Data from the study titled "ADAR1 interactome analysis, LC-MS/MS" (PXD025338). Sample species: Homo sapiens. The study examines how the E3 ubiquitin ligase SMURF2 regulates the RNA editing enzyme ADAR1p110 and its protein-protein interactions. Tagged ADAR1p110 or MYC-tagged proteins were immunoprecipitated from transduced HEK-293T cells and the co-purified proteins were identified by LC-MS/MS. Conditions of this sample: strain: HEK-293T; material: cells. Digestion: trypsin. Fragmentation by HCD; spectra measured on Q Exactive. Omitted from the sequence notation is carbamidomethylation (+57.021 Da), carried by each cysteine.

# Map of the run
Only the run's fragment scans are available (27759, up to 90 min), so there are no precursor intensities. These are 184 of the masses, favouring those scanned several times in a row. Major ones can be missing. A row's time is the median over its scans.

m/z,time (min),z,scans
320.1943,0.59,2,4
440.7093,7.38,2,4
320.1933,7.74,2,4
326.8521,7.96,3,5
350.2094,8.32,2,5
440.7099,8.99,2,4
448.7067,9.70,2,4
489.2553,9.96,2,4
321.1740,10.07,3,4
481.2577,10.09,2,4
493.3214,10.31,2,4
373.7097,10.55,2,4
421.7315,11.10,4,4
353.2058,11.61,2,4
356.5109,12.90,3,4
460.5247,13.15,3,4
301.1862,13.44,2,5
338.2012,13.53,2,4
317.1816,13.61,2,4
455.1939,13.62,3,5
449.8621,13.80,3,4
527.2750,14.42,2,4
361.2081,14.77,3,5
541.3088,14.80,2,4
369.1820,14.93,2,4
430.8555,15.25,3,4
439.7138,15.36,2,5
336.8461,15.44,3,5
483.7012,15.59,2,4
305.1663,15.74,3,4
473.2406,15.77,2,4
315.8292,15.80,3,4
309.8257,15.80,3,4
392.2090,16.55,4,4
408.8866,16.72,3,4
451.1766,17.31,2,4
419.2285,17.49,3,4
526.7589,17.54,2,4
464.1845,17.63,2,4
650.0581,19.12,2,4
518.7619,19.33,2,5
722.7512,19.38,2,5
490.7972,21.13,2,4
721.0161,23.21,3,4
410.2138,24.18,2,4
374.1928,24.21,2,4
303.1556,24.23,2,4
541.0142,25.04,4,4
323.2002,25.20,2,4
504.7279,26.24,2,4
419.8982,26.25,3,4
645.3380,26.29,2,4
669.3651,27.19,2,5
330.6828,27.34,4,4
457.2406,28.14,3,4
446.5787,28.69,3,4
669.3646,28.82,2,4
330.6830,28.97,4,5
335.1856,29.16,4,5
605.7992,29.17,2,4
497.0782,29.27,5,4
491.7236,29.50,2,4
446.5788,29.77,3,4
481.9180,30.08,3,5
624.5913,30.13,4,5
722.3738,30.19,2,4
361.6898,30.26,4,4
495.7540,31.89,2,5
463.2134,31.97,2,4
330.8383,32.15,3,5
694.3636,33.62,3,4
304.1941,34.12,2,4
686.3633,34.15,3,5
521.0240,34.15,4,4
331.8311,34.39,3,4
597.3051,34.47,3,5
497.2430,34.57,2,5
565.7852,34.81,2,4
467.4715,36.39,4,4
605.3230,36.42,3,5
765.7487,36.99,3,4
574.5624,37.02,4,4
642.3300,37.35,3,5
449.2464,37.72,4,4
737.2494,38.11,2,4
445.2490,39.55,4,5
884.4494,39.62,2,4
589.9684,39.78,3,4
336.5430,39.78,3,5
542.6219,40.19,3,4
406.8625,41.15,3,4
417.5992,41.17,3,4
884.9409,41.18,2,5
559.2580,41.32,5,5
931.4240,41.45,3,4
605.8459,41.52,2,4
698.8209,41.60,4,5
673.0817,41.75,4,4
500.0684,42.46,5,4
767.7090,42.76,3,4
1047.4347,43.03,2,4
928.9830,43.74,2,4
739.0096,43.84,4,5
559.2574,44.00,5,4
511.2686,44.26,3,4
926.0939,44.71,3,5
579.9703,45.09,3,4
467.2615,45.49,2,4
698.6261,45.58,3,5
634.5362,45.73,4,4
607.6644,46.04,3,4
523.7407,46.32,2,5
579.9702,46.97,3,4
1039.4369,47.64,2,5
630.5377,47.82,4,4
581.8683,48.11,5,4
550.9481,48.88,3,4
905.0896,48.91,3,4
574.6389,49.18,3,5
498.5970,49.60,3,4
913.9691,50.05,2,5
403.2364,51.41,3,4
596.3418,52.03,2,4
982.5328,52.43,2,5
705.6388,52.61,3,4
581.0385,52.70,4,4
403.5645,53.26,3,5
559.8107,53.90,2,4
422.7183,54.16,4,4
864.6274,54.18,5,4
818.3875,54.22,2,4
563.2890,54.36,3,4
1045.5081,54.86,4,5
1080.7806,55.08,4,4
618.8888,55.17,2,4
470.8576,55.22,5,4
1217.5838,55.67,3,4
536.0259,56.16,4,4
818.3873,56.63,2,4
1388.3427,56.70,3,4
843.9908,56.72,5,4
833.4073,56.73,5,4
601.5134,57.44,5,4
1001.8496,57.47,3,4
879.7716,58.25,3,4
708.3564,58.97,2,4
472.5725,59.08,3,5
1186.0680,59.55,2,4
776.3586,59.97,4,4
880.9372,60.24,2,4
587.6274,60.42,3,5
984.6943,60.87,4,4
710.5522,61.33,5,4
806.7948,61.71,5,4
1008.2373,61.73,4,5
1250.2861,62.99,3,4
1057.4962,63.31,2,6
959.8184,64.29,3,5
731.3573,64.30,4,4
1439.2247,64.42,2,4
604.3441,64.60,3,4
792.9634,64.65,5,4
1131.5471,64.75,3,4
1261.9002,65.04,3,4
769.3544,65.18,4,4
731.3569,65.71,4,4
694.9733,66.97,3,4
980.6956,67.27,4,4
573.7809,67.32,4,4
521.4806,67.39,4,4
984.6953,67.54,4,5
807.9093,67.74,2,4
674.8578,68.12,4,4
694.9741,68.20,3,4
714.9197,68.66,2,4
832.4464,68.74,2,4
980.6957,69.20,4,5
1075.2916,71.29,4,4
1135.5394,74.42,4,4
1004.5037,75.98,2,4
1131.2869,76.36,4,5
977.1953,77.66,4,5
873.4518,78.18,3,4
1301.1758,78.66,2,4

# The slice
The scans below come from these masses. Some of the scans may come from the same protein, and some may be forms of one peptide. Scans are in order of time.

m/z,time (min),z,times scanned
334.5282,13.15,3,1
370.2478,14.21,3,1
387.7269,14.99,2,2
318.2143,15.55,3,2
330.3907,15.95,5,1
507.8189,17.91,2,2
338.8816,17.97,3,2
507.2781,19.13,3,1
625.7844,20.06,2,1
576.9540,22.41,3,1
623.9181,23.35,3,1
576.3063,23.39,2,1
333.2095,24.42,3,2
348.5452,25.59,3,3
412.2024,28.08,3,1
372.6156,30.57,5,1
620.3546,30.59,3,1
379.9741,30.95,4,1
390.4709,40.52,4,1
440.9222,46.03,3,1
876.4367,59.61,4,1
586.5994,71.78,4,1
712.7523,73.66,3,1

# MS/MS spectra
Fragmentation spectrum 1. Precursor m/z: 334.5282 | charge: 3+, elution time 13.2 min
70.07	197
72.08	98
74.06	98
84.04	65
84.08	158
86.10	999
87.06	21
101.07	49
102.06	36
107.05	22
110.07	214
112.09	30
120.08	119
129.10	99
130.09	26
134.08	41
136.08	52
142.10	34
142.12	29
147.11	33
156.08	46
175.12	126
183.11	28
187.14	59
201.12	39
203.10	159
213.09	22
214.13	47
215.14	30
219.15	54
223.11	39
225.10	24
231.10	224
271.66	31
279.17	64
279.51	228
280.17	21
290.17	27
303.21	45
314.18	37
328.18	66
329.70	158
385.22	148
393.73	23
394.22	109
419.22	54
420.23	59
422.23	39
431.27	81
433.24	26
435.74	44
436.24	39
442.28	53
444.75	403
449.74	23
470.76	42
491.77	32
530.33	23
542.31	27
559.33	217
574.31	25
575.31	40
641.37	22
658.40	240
Annotation: 72.08: V immonium, 74.06: T immonium, 84.04: E-H2O immonium, 84.08: K-NH3 immonium, 86.10: L/I immonium, 101.07: Q immonium, 102.06: E immonium, 112.09: R-NH3 immonium, 175.12: y1, 187.14: a2, 203.10: int TE-CO, 213.09: int TE-H2O, 215.14: b2, 231.10: int TE, 271.66: y4-NH3(2+), 280.17: y4(2+), 303.21: y2, 329.70: y5(2+), 385.22: y6-H2O(2+), 394.22: y6(2+), 431.27: y3, 435.74: y7-H2O(2+), 436.24: y7-NH3(2+), 444.75: y7(2+), 542.31: y4-NH3, 559.33: y4, 641.37: y5-NH3, 658.40: y5
Candidates, best first: {"ITEVQQKR": "99%"}
From: Exosome complex component RRP4 (EXOSC2, Q13868)

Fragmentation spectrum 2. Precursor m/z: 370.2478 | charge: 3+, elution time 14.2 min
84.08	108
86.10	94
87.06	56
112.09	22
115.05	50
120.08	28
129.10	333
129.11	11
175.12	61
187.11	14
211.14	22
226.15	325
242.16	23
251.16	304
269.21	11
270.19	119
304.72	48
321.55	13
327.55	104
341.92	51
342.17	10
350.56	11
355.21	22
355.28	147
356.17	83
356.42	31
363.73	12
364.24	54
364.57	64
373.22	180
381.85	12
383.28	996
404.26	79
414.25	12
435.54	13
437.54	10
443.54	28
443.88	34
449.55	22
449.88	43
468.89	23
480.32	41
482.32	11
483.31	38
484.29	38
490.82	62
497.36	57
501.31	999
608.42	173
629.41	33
Annotation: 84.08: K-NH3 immonium, 86.10: L/I immonium, 112.09: R-NH3 immonium, 129.10: y1-H2O, 129.11: a1, 211.14: int LP, 226.15: int PK, 242.16: y4-H2O(2+), 251.16: y4(2+), 270.19: b2, 304.72: b5(2+), 355.21: int PTR, 355.28: a3, 363.73: y6(2+), 364.24: precursor-H2O(3+), 364.57: precursor-NH3(3+), 383.28: b3, 404.26: y3, 480.32: b4, 483.31: y4-H2O, 484.29: y4-NH3, 501.31: y4, 608.42: b5, 629.41: y5
Candidates, best first: {"RILPKPTRK": "99%"}
From: Small ribosomal subunit protein eS7 (RPS7, P62081)

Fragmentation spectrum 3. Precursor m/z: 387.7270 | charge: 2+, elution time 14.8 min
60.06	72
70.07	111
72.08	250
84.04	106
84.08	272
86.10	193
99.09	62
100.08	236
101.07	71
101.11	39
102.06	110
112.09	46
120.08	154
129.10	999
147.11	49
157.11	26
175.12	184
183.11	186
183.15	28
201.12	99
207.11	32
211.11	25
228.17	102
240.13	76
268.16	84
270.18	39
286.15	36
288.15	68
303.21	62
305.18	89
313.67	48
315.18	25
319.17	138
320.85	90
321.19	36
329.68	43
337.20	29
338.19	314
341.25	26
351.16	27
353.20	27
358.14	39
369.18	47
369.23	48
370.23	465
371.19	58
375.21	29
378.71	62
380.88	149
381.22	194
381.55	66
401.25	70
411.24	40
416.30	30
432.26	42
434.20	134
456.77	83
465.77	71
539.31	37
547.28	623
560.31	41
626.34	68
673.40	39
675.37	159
Annotation: 72.08: V immonium, 84.08: K-NH3 immonium, 86.10: L/I immonium, 101.11: K immonium, 112.09: R-NH3 immonium, 157.11: y1-H2O, 175.12: y1, 228.17: b2, 319.17: y3, 329.68: y6-NH3(2+), 338.19: y6(2+), 341.25: b3, 434.20: y4, 547.28: y5
Candidates, best first: {"VKLDGSR": "98%"}
From: Small ribosomal subunit protein eS7 (RPS7, P62081)

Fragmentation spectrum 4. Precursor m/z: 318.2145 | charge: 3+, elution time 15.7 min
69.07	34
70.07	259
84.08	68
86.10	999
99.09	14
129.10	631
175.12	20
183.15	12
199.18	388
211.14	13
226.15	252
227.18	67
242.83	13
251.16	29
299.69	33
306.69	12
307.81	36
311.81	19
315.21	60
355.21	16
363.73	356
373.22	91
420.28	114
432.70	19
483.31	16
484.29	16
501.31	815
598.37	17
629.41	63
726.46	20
Compared with scan 2, this peptide measures about 156.10 Da lighter. Recurring here: that scan's y4, y4(2+), y5 and y6(2+). Shifted by that mass: scan 2's b3 to 227.18 (b2 here).
Annotation: 70.07: P immonium, 84.08: K-NH3 immonium, 86.10: L/I immonium, 129.10: y1-H2O, 183.15: int LP-CO, 199.18: a2, 211.14: int LP, 226.15: int PK, 227.18: b2, 242.83: y6(3+), 251.16: y4(2+), 306.69: y5-NH3(2+), 315.21: y5(2+), 363.73: y6(2+), 420.28: y7(2+), 483.31: y4-H2O, 484.29: y4-NH3, 501.31: y4, 629.41: y5, 726.46: y6
Candidates, best first: {"ILPKPTRK": "99%"}
From: Small ribosomal subunit protein eS7 (RPS7, P62081)

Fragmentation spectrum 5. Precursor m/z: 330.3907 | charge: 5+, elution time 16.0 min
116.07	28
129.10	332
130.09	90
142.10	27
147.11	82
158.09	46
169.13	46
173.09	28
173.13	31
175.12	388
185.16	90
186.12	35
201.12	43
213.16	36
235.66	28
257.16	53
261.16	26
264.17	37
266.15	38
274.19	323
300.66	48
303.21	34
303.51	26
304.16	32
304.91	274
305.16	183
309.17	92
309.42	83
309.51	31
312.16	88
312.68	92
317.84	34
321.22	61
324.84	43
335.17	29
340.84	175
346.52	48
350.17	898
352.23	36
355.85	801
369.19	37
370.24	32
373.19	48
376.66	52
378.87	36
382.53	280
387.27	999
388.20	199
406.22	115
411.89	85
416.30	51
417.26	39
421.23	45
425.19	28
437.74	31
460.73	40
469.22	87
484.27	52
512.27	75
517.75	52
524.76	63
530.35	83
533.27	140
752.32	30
Annotation: 158.09: y1-NH3, 175.12: y1, 185.16: int VL-CO, 186.12: b2, 213.16: int VL, 257.16: y2-NH3, 266.15: b5-NH3(2+), 274.19: y2, 317.84: b8(3+), 355.85: b9(3+), 370.24: y3-NH3, 387.27: y3, 388.20: b10(3+), 421.23: b11(3+), 524.76: b9-NH3(2+), 533.27: b9(2+), 752.32: int PHCSRN
Candidates, best first: {"KGKPHCSRNPVLVR": "99%"}
From: Large ribosomal subunit protein eL6 (RPL6, Q02878)

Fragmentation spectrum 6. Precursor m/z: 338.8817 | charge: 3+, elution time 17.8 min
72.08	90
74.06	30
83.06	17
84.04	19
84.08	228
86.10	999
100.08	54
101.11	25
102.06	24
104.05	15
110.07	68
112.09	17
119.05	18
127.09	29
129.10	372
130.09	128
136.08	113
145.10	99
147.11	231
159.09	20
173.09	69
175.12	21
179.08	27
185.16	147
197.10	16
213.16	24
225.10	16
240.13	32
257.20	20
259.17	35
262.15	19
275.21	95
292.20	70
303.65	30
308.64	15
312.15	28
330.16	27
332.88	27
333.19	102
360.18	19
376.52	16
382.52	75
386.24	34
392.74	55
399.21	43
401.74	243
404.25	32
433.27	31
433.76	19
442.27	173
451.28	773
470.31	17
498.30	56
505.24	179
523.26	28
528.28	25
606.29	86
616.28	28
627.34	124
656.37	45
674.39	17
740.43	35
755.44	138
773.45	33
Annotation: 72.08: V immonium, 74.06: y1(2+), 84.04: E-H2O immonium, 84.08: K-NH3 immonium, 86.10: L/I immonium, 101.11: K immonium, 102.06: E immonium, 112.09: R-NH3 immonium, 129.10: y1-H2O, 130.09: y1-NH3, 147.11: y1, 185.16: a2, 213.16: b2, 257.20: y2-H2O, 259.17: y4(2+), 275.21: y2, 332.88: precursor-H2O(3+), 386.24: y3-H2O, 392.74: y6-H2O(2+), 401.74: y6(2+), 404.25: y3, 442.27: y7-H2O(2+), 451.28: y7(2+), 470.31: a4, 498.30: b4, 528.28: int RELE, 740.43: b6
Candidates, best first: {"LVRELEKK": "99%"}
From: Small ribosomal subunit protein eS7 (RPS7, P62081)

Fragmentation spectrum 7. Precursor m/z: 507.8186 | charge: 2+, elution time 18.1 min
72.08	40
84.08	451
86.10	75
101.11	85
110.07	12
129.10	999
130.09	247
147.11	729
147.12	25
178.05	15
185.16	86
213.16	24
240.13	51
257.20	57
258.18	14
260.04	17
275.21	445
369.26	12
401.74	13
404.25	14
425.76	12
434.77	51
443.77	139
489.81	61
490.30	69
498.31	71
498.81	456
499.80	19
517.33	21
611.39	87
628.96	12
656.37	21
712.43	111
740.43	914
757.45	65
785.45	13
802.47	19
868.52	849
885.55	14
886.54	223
The same neutral mass as scan 6, in a different charge state and at about the same time. The peaks in common include that scan's b2, b4, b6, y1, y2, y3 and y6(2+).
Annotation: 72.08: V immonium, 84.08: K-NH3 immonium, 86.10: L/I immonium, 101.11: K immonium, 129.10: y1-H2O, 130.09: y1-NH3, 147.11: y1, 185.16: a2, 213.16: b2, 257.20: y2-H2O, 258.18: y2-NH3, 275.21: y2, 369.26: b3, 401.74: y6(2+), 404.25: y3, 425.76: b7-H2O(2+), 434.77: b7(2+), 498.31: b4, 498.81: precursor-H2O(2+), 517.33: y4, 611.39: b5, 712.43: a6, 740.43: b6, 785.45: y6-NH3, 802.47: y6, 868.52: b7
Candidates, best first: {"LVRELEKK": "99%"}
From: Small ribosomal subunit protein eS7 (RPS7, P62081)

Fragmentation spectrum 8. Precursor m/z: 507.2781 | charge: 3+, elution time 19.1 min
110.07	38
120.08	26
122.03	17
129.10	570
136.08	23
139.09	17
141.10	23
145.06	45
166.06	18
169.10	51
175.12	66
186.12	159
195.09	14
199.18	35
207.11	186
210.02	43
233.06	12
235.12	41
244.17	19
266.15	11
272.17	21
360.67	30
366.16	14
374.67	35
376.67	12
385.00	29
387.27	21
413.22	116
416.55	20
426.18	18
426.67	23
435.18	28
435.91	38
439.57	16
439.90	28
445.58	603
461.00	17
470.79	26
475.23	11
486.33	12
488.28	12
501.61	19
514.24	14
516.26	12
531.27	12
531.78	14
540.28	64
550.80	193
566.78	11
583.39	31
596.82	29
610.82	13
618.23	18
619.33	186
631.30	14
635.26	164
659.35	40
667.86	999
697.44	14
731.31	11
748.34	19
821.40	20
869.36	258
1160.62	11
Annotation: 110.07: H immonium, 169.10: b2-NH3, 175.12: y1, 186.12: b2, 266.15: b3-NH3, 387.27: y3, 413.22: y10(3+), 445.58: y11(3+), 470.79: y8(2+), 488.28: y12(3+), 501.61: precursor-NH3(3+), 550.80: y9(2+), 583.39: y5, 610.82: y10-NH3(2+), 619.33: y10(2+), 659.35: y11-NH3(2+), 667.86: y11(2+), 697.44: y6
Candidates, best first: {"GKPHCSRNPVLVR": "90%"}
From: Large ribosomal subunit protein eL6 (RPL6, Q02878)

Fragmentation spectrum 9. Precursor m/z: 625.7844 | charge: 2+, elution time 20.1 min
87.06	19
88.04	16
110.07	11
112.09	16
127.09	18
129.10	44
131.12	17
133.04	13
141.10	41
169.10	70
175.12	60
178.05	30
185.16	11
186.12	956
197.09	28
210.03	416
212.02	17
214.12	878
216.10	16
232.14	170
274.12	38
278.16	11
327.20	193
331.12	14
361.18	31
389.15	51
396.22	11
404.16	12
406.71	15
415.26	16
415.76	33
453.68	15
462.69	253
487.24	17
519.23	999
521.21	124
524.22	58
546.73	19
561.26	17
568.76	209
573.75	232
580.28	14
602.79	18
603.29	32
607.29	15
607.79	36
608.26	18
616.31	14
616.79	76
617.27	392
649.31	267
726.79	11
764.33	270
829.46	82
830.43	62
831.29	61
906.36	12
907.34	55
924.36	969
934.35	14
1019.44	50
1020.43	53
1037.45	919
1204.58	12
Annotation: 87.06: a1, 88.04: D immonium, 112.09: R-NH3 immonium, 133.04: C(cam) immonium, 175.12: y1, 186.12: a2, 197.09: b2-NH3, 214.12: b2, 232.14: y2, 274.12: int IC, 327.20: b3, 361.18: y3, 389.15: int ICD, 404.16: int CDK, 453.68: y7-H2O(2+), 462.69: y7(2+), 519.23: y8(2+), 521.21: y4, 568.76: y9(2+), 617.27: precursor-NH3(2+), 649.31: y5, 764.33: y6, 906.36: y7-H2O, 907.34: y7-NH3, 924.36: y7, 1019.44: b8, 1020.43: y8-NH3, 1037.45: y8
Candidates, best first: {"NVICDKCEGR": "99%"}
From: DnaJ homolog subfamily A member 1 (DNAJA1, P31689)

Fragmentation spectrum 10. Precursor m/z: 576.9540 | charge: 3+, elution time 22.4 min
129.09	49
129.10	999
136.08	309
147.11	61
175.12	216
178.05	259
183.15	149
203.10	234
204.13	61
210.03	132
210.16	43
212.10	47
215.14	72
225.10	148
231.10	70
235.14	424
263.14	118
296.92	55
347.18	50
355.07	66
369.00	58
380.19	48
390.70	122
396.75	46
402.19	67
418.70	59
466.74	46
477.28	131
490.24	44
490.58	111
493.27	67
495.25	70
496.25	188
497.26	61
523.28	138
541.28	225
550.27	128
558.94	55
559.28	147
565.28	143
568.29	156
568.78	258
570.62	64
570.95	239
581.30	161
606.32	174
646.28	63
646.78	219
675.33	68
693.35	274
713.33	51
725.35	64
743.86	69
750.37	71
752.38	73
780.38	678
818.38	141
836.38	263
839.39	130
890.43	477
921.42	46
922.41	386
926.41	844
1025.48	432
Annotation: 129.10: y1-H2O, 147.11: y1, 215.14: a2, 347.18: y6(2+), 380.19: b3, 390.70: y7(2+), 418.70: b8(2+), 466.74: y9-H2O(2+), 477.28: y4, 496.25: y14(3+), 550.27: b5-H2O, 570.95: precursor-H2O(3+), 581.30: y11(2+), 606.32: y5, 675.33: y13(2+), 693.35: y6, 743.86: y14(2+), 780.38: y7, 818.38: b8-H2O, 836.38: b8
Candidates, best first: {"ELHSTPNGLSSESSRK": "99%"}
From: BTB/POZ domain-containing protein KCTD17 (KCTD17, Q8N5Z5)

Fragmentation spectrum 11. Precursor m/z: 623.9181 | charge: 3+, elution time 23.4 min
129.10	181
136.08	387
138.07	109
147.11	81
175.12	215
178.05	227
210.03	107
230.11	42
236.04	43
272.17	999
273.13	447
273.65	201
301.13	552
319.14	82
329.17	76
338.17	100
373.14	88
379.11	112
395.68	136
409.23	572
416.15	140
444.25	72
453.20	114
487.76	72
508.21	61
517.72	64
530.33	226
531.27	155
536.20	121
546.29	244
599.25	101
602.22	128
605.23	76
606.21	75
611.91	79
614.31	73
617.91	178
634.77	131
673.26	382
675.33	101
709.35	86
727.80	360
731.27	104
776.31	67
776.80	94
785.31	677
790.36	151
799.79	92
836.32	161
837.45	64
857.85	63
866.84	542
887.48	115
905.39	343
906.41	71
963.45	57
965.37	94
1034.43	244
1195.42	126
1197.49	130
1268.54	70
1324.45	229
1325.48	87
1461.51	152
Annotation: 136.08: Y immonium, 175.12: y1, 272.17: y2, 273.13: a2, 273.65: y4(2+), 301.13: b2, 329.17: y5-H2O(2+), 338.17: y5(2+), 373.14: int N(deam)GEA, 395.68: y6(2+), 409.23: y3, 416.15: b3, 453.20: y7(2+), 517.72: y8(2+), 546.29: y4, 599.25: y9(2+), 602.22: b5, 617.91: precursor-H2O(3+), 634.77: y10(2+), 673.26: b6, 675.33: y5, 727.80: y12(2+), 731.27: b12(2+), 776.31: y13-H2O(2+), 776.80: y13-NH3(2+), 785.31: y13(2+), 790.36: y6, 799.79: b13(2+), 836.32: b7, 857.85: y14-H2O(2+), 866.84: y14(2+), 905.39: y7, 965.37: b8, 1034.43: y8, 1195.42: b10, 1197.49: y9, 1268.54: y10, 1324.45: b11, 1461.51: b12
Candidates, best first: {"HYN(deam)GEAYEDDEHHPR": "99%"}
From: DnaJ homolog subfamily A member 1 (DNAJA1, P31689)

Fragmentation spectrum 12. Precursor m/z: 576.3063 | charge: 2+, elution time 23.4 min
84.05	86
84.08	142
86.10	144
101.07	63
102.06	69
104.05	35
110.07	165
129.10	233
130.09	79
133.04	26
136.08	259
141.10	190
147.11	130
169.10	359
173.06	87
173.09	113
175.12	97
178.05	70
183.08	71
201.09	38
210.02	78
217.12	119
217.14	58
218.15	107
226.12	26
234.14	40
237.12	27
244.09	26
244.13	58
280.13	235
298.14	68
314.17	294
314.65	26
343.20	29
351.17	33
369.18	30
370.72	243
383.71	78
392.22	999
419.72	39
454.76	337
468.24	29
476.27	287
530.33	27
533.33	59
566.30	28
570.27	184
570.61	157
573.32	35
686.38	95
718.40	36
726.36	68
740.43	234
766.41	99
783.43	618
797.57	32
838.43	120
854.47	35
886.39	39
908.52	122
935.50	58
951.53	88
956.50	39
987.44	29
Annotation: 84.05: E-H2O immonium, 84.08: K-NH3 immonium, 102.06: a1, 129.10: y1-H2O, 130.09: y1-NH3, 141.10: int AP-CO, 147.11: y1, 169.10: int AP, 173.09: a2, 183.08: b2-H2O, 201.09: b2, 218.15: y2, 280.13: b3-H2O, 298.14: b3, 351.17: b4-H2O, 369.18: b4, 383.71: y7-NH3(2+), 392.22: y7(2+), 476.27: y9(2+), 566.30: int PPK(carb)AE, 686.38: y6, 766.41: y7-NH3, 783.43: y7, 854.47: y8, 951.53: y9
Candidates, best first: {"EAPAPPK(carb)AEAK": "85%"}
From: Large ribosomal subunit protein uL23 (RPL23A, P62750)

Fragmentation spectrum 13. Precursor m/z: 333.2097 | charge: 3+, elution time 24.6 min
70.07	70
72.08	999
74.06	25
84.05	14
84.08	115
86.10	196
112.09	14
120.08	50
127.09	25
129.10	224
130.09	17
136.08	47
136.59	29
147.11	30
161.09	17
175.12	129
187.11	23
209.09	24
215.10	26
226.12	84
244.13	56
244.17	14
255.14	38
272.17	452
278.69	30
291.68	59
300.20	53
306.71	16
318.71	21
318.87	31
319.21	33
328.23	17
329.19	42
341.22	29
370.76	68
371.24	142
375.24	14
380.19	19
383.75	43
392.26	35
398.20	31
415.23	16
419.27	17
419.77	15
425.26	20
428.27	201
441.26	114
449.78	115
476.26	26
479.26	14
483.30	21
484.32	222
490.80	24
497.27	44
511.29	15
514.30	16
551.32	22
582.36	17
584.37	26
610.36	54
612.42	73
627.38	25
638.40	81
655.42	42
Annotation: 70.07: P immonium, 72.08: V immonium, 84.08: K-NH3 immonium, 86.10: L/I immonium, 112.09: R-NH3 immonium, 136.59: y2(2+), 175.12: y1, 244.13: int DK, 255.14: y2-NH3, 272.17: y2, 306.71: y5(2+), 370.76: y6(2+), 371.24: y3, 419.27: y7-H2O(2+), 428.27: y7(2+), 484.32: y4, 497.27: b4-NH3, 514.30: b4, 610.36: b5-NH3, 612.42: y5, 627.38: b5
Candidates, best first: {"(carb)-VDKKIVPR": "50%", "VDK(carb)KIVPR": "20%", "VDKK(carb)IVPR": "15%"}

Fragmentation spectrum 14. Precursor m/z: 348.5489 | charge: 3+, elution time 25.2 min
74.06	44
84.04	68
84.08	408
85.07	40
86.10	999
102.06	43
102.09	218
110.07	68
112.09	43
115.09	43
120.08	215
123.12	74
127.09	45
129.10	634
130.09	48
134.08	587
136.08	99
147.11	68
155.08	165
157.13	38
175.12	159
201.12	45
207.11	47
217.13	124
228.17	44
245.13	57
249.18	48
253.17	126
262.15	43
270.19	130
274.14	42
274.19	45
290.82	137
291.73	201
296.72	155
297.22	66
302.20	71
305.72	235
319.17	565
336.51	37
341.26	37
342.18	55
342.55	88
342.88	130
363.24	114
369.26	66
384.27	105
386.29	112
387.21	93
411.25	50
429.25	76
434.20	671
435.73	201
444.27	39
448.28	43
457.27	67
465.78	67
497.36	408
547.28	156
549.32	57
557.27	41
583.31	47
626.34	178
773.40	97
Against scan 3, the neutral mass is about 269.19 Da heavier. Shared peaks include scan 3's y1, y3, y4 and y5. Moved by the same mass: that scan's b2 to 497.36 (b4 here).
Annotation: 84.08: K-NH3 immonium, 86.10: L/I immonium, 112.09: R-NH3 immonium, 127.09: b2-NH3(2+), 175.12: y1, 228.17: int VK, 245.13: y2-NH3, 249.18: b4(2+), 253.17: b2-NH3, 262.15: y2, 270.19: b2, 274.14: y5(2+), 296.72: b5-H2O(2+), 305.72: b5(2+), 319.17: y3, 341.26: a3, 342.55: precursor-H2O(3+), 342.88: precursor-NH3(3+), 363.24: b6(2+), 369.26: b3, 384.27: int RVK, 434.20: y4, 457.27: y8-NH3(2+), 465.78: y8(2+), 497.36: b4, 547.28: y5
Candidates, best first: {"IRVKLDGSR": "99%"}
From: Small ribosomal subunit protein eS7 (RPS7, P62081)

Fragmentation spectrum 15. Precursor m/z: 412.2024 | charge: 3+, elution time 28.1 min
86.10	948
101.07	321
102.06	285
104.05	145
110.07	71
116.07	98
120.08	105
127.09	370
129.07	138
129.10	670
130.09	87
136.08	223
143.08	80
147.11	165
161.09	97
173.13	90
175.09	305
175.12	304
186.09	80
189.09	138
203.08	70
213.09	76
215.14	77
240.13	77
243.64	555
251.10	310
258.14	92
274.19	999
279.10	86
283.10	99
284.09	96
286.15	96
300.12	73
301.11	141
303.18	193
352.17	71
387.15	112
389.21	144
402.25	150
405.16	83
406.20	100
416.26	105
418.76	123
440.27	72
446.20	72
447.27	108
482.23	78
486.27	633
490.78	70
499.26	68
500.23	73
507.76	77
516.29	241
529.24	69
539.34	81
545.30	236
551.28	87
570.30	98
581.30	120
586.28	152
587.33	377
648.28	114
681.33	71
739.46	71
Annotation: 102.06: E immonium, 104.05: M immonium, 175.09: a2, 175.12: y1, 203.08: b2, 243.64: y4(2+), 274.19: y2, 389.21: y3, 406.20: precursor-H2O(3+), 446.20: int KEMG, 486.27: y4, 507.76: y9-H2O(2+), 648.28: b6
Candidates, best first: {"AMKEMGTPDVR": "99%"}
From: Large ribosomal subunit protein eL31 (RPL31, P62899)

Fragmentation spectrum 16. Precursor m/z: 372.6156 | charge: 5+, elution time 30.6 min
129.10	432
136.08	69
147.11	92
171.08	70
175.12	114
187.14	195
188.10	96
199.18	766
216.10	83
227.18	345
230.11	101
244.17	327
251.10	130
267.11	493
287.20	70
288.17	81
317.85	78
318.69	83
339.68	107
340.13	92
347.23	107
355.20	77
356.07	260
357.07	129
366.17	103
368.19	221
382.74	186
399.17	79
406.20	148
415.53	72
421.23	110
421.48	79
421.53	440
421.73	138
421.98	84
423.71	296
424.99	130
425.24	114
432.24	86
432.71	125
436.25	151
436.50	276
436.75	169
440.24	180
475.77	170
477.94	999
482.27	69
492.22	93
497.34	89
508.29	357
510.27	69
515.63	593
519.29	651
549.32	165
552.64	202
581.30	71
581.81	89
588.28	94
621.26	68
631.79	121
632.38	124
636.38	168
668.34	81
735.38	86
Annotation: 136.08: Y immonium, 175.12: y1, 318.69: y5(2+), 382.74: y6(2+), 440.24: y11(3+), 475.77: y8(2+), 477.94: y12(3+), 482.27: int IRPD, 508.29: y4, 515.63: y13(3+), 549.32: y14(3+), 581.81: y10(2+), 636.38: y5
Candidates, best first: {"VNTLIRPDGEKKAYVR": "99%"}
From: Large ribosomal subunit protein uL23 (RPL23A, P62750)

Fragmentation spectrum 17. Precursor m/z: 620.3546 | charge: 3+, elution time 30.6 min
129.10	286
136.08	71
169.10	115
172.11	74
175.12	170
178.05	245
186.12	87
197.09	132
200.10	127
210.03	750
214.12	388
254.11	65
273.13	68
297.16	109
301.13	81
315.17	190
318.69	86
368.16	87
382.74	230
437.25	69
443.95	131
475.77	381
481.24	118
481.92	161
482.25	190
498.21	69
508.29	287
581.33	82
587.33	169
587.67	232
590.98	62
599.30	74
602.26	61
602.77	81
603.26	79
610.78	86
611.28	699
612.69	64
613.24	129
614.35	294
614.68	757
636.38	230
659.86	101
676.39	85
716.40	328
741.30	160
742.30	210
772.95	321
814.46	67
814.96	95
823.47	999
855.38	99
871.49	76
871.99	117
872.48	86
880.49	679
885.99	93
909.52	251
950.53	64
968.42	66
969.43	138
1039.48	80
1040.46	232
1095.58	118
Same neutral mass as scan 16, in a different charge state and at about the same time. Shared peaks include that scan's y1, y4, y5, y5(2+), y6(2+) and y8(2+).
Annotation: 136.08: Y immonium, 175.12: y1, 186.12: a2, 197.09: b2-NH3, 214.12: b2, 297.16: b3-H2O, 315.17: b3, 318.69: y5(2+), 382.74: y6(2+), 437.25: y3, 475.77: y8(2+), 508.29: y4, 587.33: y15(3+), 587.67: y15(3+) isotope, 614.35: precursor-H2O(3+), 614.68: precursor-NH3(3+), 636.38: y5, 659.86: y11(2+), 676.39: b12(2+), 716.40: y12(2+), 772.95: y13(2+), 814.46: y14-H2O(2+), 814.96: y14-NH3(2+), 823.47: y14(2+), 871.49: y15-H2O(2+), 871.99: y15-H2O(2+) isotope, 880.49: y15(2+), 909.52: b8, 950.53: y8, 1095.58: b10
Candidates, best first: {"VNTLIRPDGEKKAYVR": "99%"}
From: Large ribosomal subunit protein uL23 (RPL23A, P62750)
Likely interfering peptide: QAANLQDCYR, 2+, precursor 619.78. Ions: 200.10: b2, 498.21: y3, 613.24: y4, 741.30: y5, 968.42: y7

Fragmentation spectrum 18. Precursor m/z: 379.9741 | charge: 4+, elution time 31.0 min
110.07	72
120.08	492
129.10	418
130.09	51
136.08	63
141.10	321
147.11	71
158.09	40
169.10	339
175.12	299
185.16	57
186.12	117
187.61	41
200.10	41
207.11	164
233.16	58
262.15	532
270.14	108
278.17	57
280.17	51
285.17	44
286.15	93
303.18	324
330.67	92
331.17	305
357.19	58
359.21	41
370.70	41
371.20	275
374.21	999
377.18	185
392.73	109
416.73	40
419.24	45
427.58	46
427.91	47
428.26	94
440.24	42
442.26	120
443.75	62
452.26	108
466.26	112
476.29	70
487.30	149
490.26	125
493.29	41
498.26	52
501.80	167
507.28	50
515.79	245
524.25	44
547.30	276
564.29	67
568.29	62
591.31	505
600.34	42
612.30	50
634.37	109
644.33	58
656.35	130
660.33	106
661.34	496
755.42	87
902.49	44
Annotation: 110.07: H immonium, 120.08: F immonium, 158.09: y1-NH3, 175.12: y1, 187.61: y3(2+), 262.15: b7(3+), 285.17: y2-H2O, 286.15: y2-NH3, 303.18: y2, 357.19: y3-NH3, 374.21: y3, 392.73: b7(2+), 442.26: b8(2+), 487.30: y4, 507.28: b9-NH3(2+), 515.79: b9(2+), 634.37: y5
Candidates, best first: {"KFSGKHVVFIAQR": "99%"}
From: Small ribosomal subunit protein eS7 (RPS7, P62081)

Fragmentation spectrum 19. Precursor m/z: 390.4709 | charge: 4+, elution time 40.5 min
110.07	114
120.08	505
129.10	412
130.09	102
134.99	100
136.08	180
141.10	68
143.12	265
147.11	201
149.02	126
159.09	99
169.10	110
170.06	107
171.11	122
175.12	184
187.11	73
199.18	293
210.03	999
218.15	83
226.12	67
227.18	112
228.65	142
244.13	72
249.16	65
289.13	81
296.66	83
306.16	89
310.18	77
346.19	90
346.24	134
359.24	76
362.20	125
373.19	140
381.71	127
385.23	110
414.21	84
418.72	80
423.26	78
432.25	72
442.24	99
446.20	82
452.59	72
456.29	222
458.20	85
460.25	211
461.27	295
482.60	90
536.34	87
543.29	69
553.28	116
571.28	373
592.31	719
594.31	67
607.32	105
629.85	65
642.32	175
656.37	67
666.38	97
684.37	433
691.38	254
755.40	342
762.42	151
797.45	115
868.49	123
Annotation: 129.10: y1-H2O, 130.09: y1-NH3, 147.11: y1, 199.18: a2, 218.15: y2, 227.18: b2, 296.66: y5(2+), 346.19: y6(2+), 346.24: y3, 381.71: y7(2+), 458.20: int RDEG, 461.27: y4, 482.60: y13(3+), 592.31: y5, 607.32: b11(2+), 656.37: a6, 684.37: b6, 691.38: y6, 762.42: y7, 797.45: b7, 868.49: b8
Candidates, best first: {"LIRDEGLAVMDKAK": "99%"}
From: Aspartyl/asparaginyl beta-hydroxylase (ASPH, Q12797)

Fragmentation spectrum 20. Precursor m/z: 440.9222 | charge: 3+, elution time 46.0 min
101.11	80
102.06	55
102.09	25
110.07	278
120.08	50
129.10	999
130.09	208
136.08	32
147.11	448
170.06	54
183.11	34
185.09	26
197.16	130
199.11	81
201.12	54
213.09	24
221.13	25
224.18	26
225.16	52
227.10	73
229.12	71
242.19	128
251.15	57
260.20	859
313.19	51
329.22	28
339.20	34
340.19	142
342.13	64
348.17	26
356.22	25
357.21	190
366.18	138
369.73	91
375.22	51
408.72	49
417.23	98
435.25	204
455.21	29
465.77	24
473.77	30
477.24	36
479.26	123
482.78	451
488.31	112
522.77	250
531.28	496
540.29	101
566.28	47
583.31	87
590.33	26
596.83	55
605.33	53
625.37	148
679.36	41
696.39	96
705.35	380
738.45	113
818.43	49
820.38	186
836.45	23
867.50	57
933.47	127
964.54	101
Annotation: 101.11: a1, 102.06: E immonium, 110.07: H immonium, 129.10: y1-H2O, 130.09: y1-NH3, 147.11: y1, 185.09: int DP-CO, 199.11: int PE-CO, 201.12: int LD-CO, 213.09: int DP, 224.18: b2-H2O, 225.16: b2-NH3, 227.10: int PE, 229.12: int LD, 242.19: b2, 251.15: int LH, 260.20: y2, 313.19: y5(2+), 329.22: a3, 339.20: b3-H2O, 340.19: b3-NH3, 342.13: int DPE, 357.21: b3, 366.18: int HLD, 369.73: y6(2+), 375.22: y3, 408.72: b7-NH3(2+), 417.23: b7(2+), 435.25: precursor-NH3(3+), 455.21: int LDPE, 473.77: b8(2+), 477.24: int PELH, 479.26: int LHLD, 482.78: y8(2+), 488.31: y4, 522.77: b9-NH3(2+), 531.28: b9(2+), 540.29: y9(2+), 566.28: b5-NH3, 583.31: b5, 590.33: int PELHL, 596.83: y10(2+), 625.37: y5, 679.36: b6-NH3, 696.39: b6, 705.35: int PELHLD, 738.45: y6, 867.50: y7, 964.54: y8
Candidates, best first: {"KLDPELHLDIK": "99%"}
From: Interleukin enhancer-binding factor 2 (ILF2, Q12905)

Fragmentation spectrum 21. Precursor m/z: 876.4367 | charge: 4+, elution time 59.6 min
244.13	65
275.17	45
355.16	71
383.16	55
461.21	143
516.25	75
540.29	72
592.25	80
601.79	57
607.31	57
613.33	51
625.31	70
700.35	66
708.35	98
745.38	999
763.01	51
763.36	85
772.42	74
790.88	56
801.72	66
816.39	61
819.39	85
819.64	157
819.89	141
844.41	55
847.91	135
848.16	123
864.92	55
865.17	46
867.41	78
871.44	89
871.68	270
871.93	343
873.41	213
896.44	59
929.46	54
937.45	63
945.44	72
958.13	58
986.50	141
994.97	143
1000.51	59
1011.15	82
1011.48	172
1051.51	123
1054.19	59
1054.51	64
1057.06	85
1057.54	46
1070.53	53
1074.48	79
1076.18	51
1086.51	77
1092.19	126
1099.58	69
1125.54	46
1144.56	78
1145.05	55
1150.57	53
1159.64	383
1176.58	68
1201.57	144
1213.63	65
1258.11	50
Annotation: no assignments
Candidates, best first: unassigned

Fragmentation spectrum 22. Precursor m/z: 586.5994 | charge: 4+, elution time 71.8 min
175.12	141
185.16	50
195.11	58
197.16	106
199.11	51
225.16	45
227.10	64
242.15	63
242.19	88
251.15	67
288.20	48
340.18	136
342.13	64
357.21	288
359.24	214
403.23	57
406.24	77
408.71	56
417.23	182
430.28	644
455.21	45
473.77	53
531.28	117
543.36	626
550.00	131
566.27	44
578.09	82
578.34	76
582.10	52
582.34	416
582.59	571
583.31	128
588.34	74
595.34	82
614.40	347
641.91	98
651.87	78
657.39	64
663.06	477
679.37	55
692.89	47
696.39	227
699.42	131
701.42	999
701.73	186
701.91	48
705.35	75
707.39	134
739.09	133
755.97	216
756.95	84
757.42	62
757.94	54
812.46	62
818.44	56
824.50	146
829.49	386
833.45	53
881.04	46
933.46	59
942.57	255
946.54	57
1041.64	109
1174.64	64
Relative to scan 20, the neutral mass is about 1022.62 Da heavier. Shared peaks include scan 20's b2, b3, b5, b6, b7(2+), b8(2+) and b9(2+). Moved by the same mass, divided by the ion's charge: scan 20's y5(2+) to 824.50 (y15(2+) here), y6(2+) to 881.04 (y16(2+) here).
Annotation: 175.12: y1, 199.11: int PE-CO, 225.16: b2-NH3, 227.10: int PE, 242.15: int LQ, 242.19: b2, 251.15: int LH, 288.20: y2, 340.18: b3-NH3, 342.13: int DPE, 357.21: b3, 359.24: y3, 406.24: y8-H2O(2+), 408.71: b7-NH3(2+), 417.23: b7(2+), 430.28: y4, 455.21: int LDPE, 473.77: b8(2+), 531.28: b9(2+), 543.36: y5, 550.00: y15(3+), 582.10: precursor-H2O(4+), 582.34: precursor-NH3(4+), 582.59: precursor-NH3(4+) isotope, 583.31: b5, 614.40: y6, 641.91: y12(2+), 651.87: b11(2+), 663.06: y18(3+), 679.37: b6-NH3, 692.89: b12-NH3(2+), 696.39: b6, 699.42: y13(2+), 701.42: y7, 705.35: int PELHLD, 739.09: y20(3+), 755.97: y14(2+), 812.46: y8-NH3, 824.50: y15(2+), 829.49: y8, 833.45: b7, 881.04: y16(2+), 942.57: y9, 946.54: b8, 1041.64: y10, 1174.64: b10
Candidates, best first: {"KLDPELHLDIKVLQSALAAIR": "99%"}
From: Interleukin enhancer-binding factor 2 (ILF2, Q12905)

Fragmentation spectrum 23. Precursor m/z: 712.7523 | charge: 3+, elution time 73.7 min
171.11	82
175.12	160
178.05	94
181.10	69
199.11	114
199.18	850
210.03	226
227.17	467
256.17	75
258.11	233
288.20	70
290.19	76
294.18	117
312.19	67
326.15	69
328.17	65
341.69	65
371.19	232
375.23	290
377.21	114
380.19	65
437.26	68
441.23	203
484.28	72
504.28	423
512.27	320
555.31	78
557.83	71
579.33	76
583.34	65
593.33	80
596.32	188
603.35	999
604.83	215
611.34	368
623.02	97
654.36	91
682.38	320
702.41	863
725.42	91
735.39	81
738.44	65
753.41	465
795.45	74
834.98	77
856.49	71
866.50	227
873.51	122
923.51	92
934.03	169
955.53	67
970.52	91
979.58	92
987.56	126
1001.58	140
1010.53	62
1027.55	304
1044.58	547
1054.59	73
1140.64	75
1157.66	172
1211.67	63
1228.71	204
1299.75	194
Annotation: 171.11: int AV, 175.12: y1, 181.10: int PT-H2O, 199.11: int PT, 199.18: a2, 227.17: b2, 256.17: int AAL, 288.20: y2, 294.18: int LPT-H2O, 312.19: int LPT, 371.19: int EAVA, 375.23: y3, 437.26: y7(2+), 441.23: int PTLE, 504.28: y4, 512.27: int PTLEA, 579.33: y10(2+), 603.35: y5, 611.34: int PTLEAV, 702.41: y6, 738.44: b7, 856.49: y16(2+), 873.51: y7, 970.52: y8-NH3, 979.58: b10, 987.56: y8, 1027.55: y9-NH3, 1044.58: y9, 1140.64: y10-NH3, 1157.66: y10, 1211.67: y11-NH3, 1228.71: y11, 1299.75: y12
Candidates, best first: {"ILPTLEAVAALGNK(carb)VVESLR": "90%"}
From: Interleukin enhancer-binding factor 2 (ILF2, Q12905)

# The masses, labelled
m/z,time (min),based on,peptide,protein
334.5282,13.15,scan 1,ITEVQQKR,EXOSC2
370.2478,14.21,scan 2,RILPKPTRK,RPS7
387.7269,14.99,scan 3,VKLDGSR,RPS7
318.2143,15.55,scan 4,ILPKPTRK,RPS7
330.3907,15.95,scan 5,KGKPHCSRNPVLVR,RPL6
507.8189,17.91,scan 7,LVRELEKK,RPS7
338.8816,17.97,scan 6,LVRELEKK,RPS7
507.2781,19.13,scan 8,GKPHCSRNPVLVR,RPL6
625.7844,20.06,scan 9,NVICDKCEGR,DNAJA1
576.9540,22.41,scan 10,ELHSTPNGLSSESSRK,KCTD17
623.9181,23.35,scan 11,HYN(deam)GEAYEDDEHHPR,DNAJA1
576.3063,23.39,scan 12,EAPAPPK(carb)AEAK,RPL23A
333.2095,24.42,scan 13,(carb)-VDKKIVPR (site uncertain),-
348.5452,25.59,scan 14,IRVKLDGSR,RPS7
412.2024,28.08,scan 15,AMKEMGTPDVR,RPL31
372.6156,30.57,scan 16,VNTLIRPDGEKKAYVR,RPL23A
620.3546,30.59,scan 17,VNTLIRPDGEKKAYVR,RPL23A
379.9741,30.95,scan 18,KFSGKHVVFIAQR,RPS7
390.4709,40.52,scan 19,LIRDEGLAVMDKAK,ASPH
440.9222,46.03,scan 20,KLDPELHLDIK,ILF2
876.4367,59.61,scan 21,unlabelled,-
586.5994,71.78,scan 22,KLDPELHLDIKVLQSALAAIR,ILF2
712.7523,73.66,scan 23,ILPTLEAVAALGNK(carb)VVESLR,ILF2

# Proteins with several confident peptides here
- Scans 2, 3, 4, 6, 7, 14 and 18: 6 peptides of Small ribosomal subunit protein eS7 (RPS7, P62081). These scans cover residues 79-107 and 144-152 of its 194 residues.
- Scans 5 and 8: 2 peptides of Large ribosomal subunit protein eL6 (RPL6, Q02878). These scans cover residues 39-52 of its 288 residues.
- Scans 9 and 11: 2 peptides of DnaJ homolog subfamily A member 1 (DNAJA1, P31689). These scans cover residues 131-140 and 375-389 of its 397 residues.
- Scans 12, 16 and 17: 2 peptides of Large ribosomal subunit protein uL23 (RPL23A, P62750). These scans cover residues 8-18 and 124-139 of its 156 residues.
- Scans 20, 22 and 23: 3 peptides of Interleukin enhancer-binding factor 2 (ILF2, Q12905). These scans cover residues 128-147 and 186-206 of its 390 residues.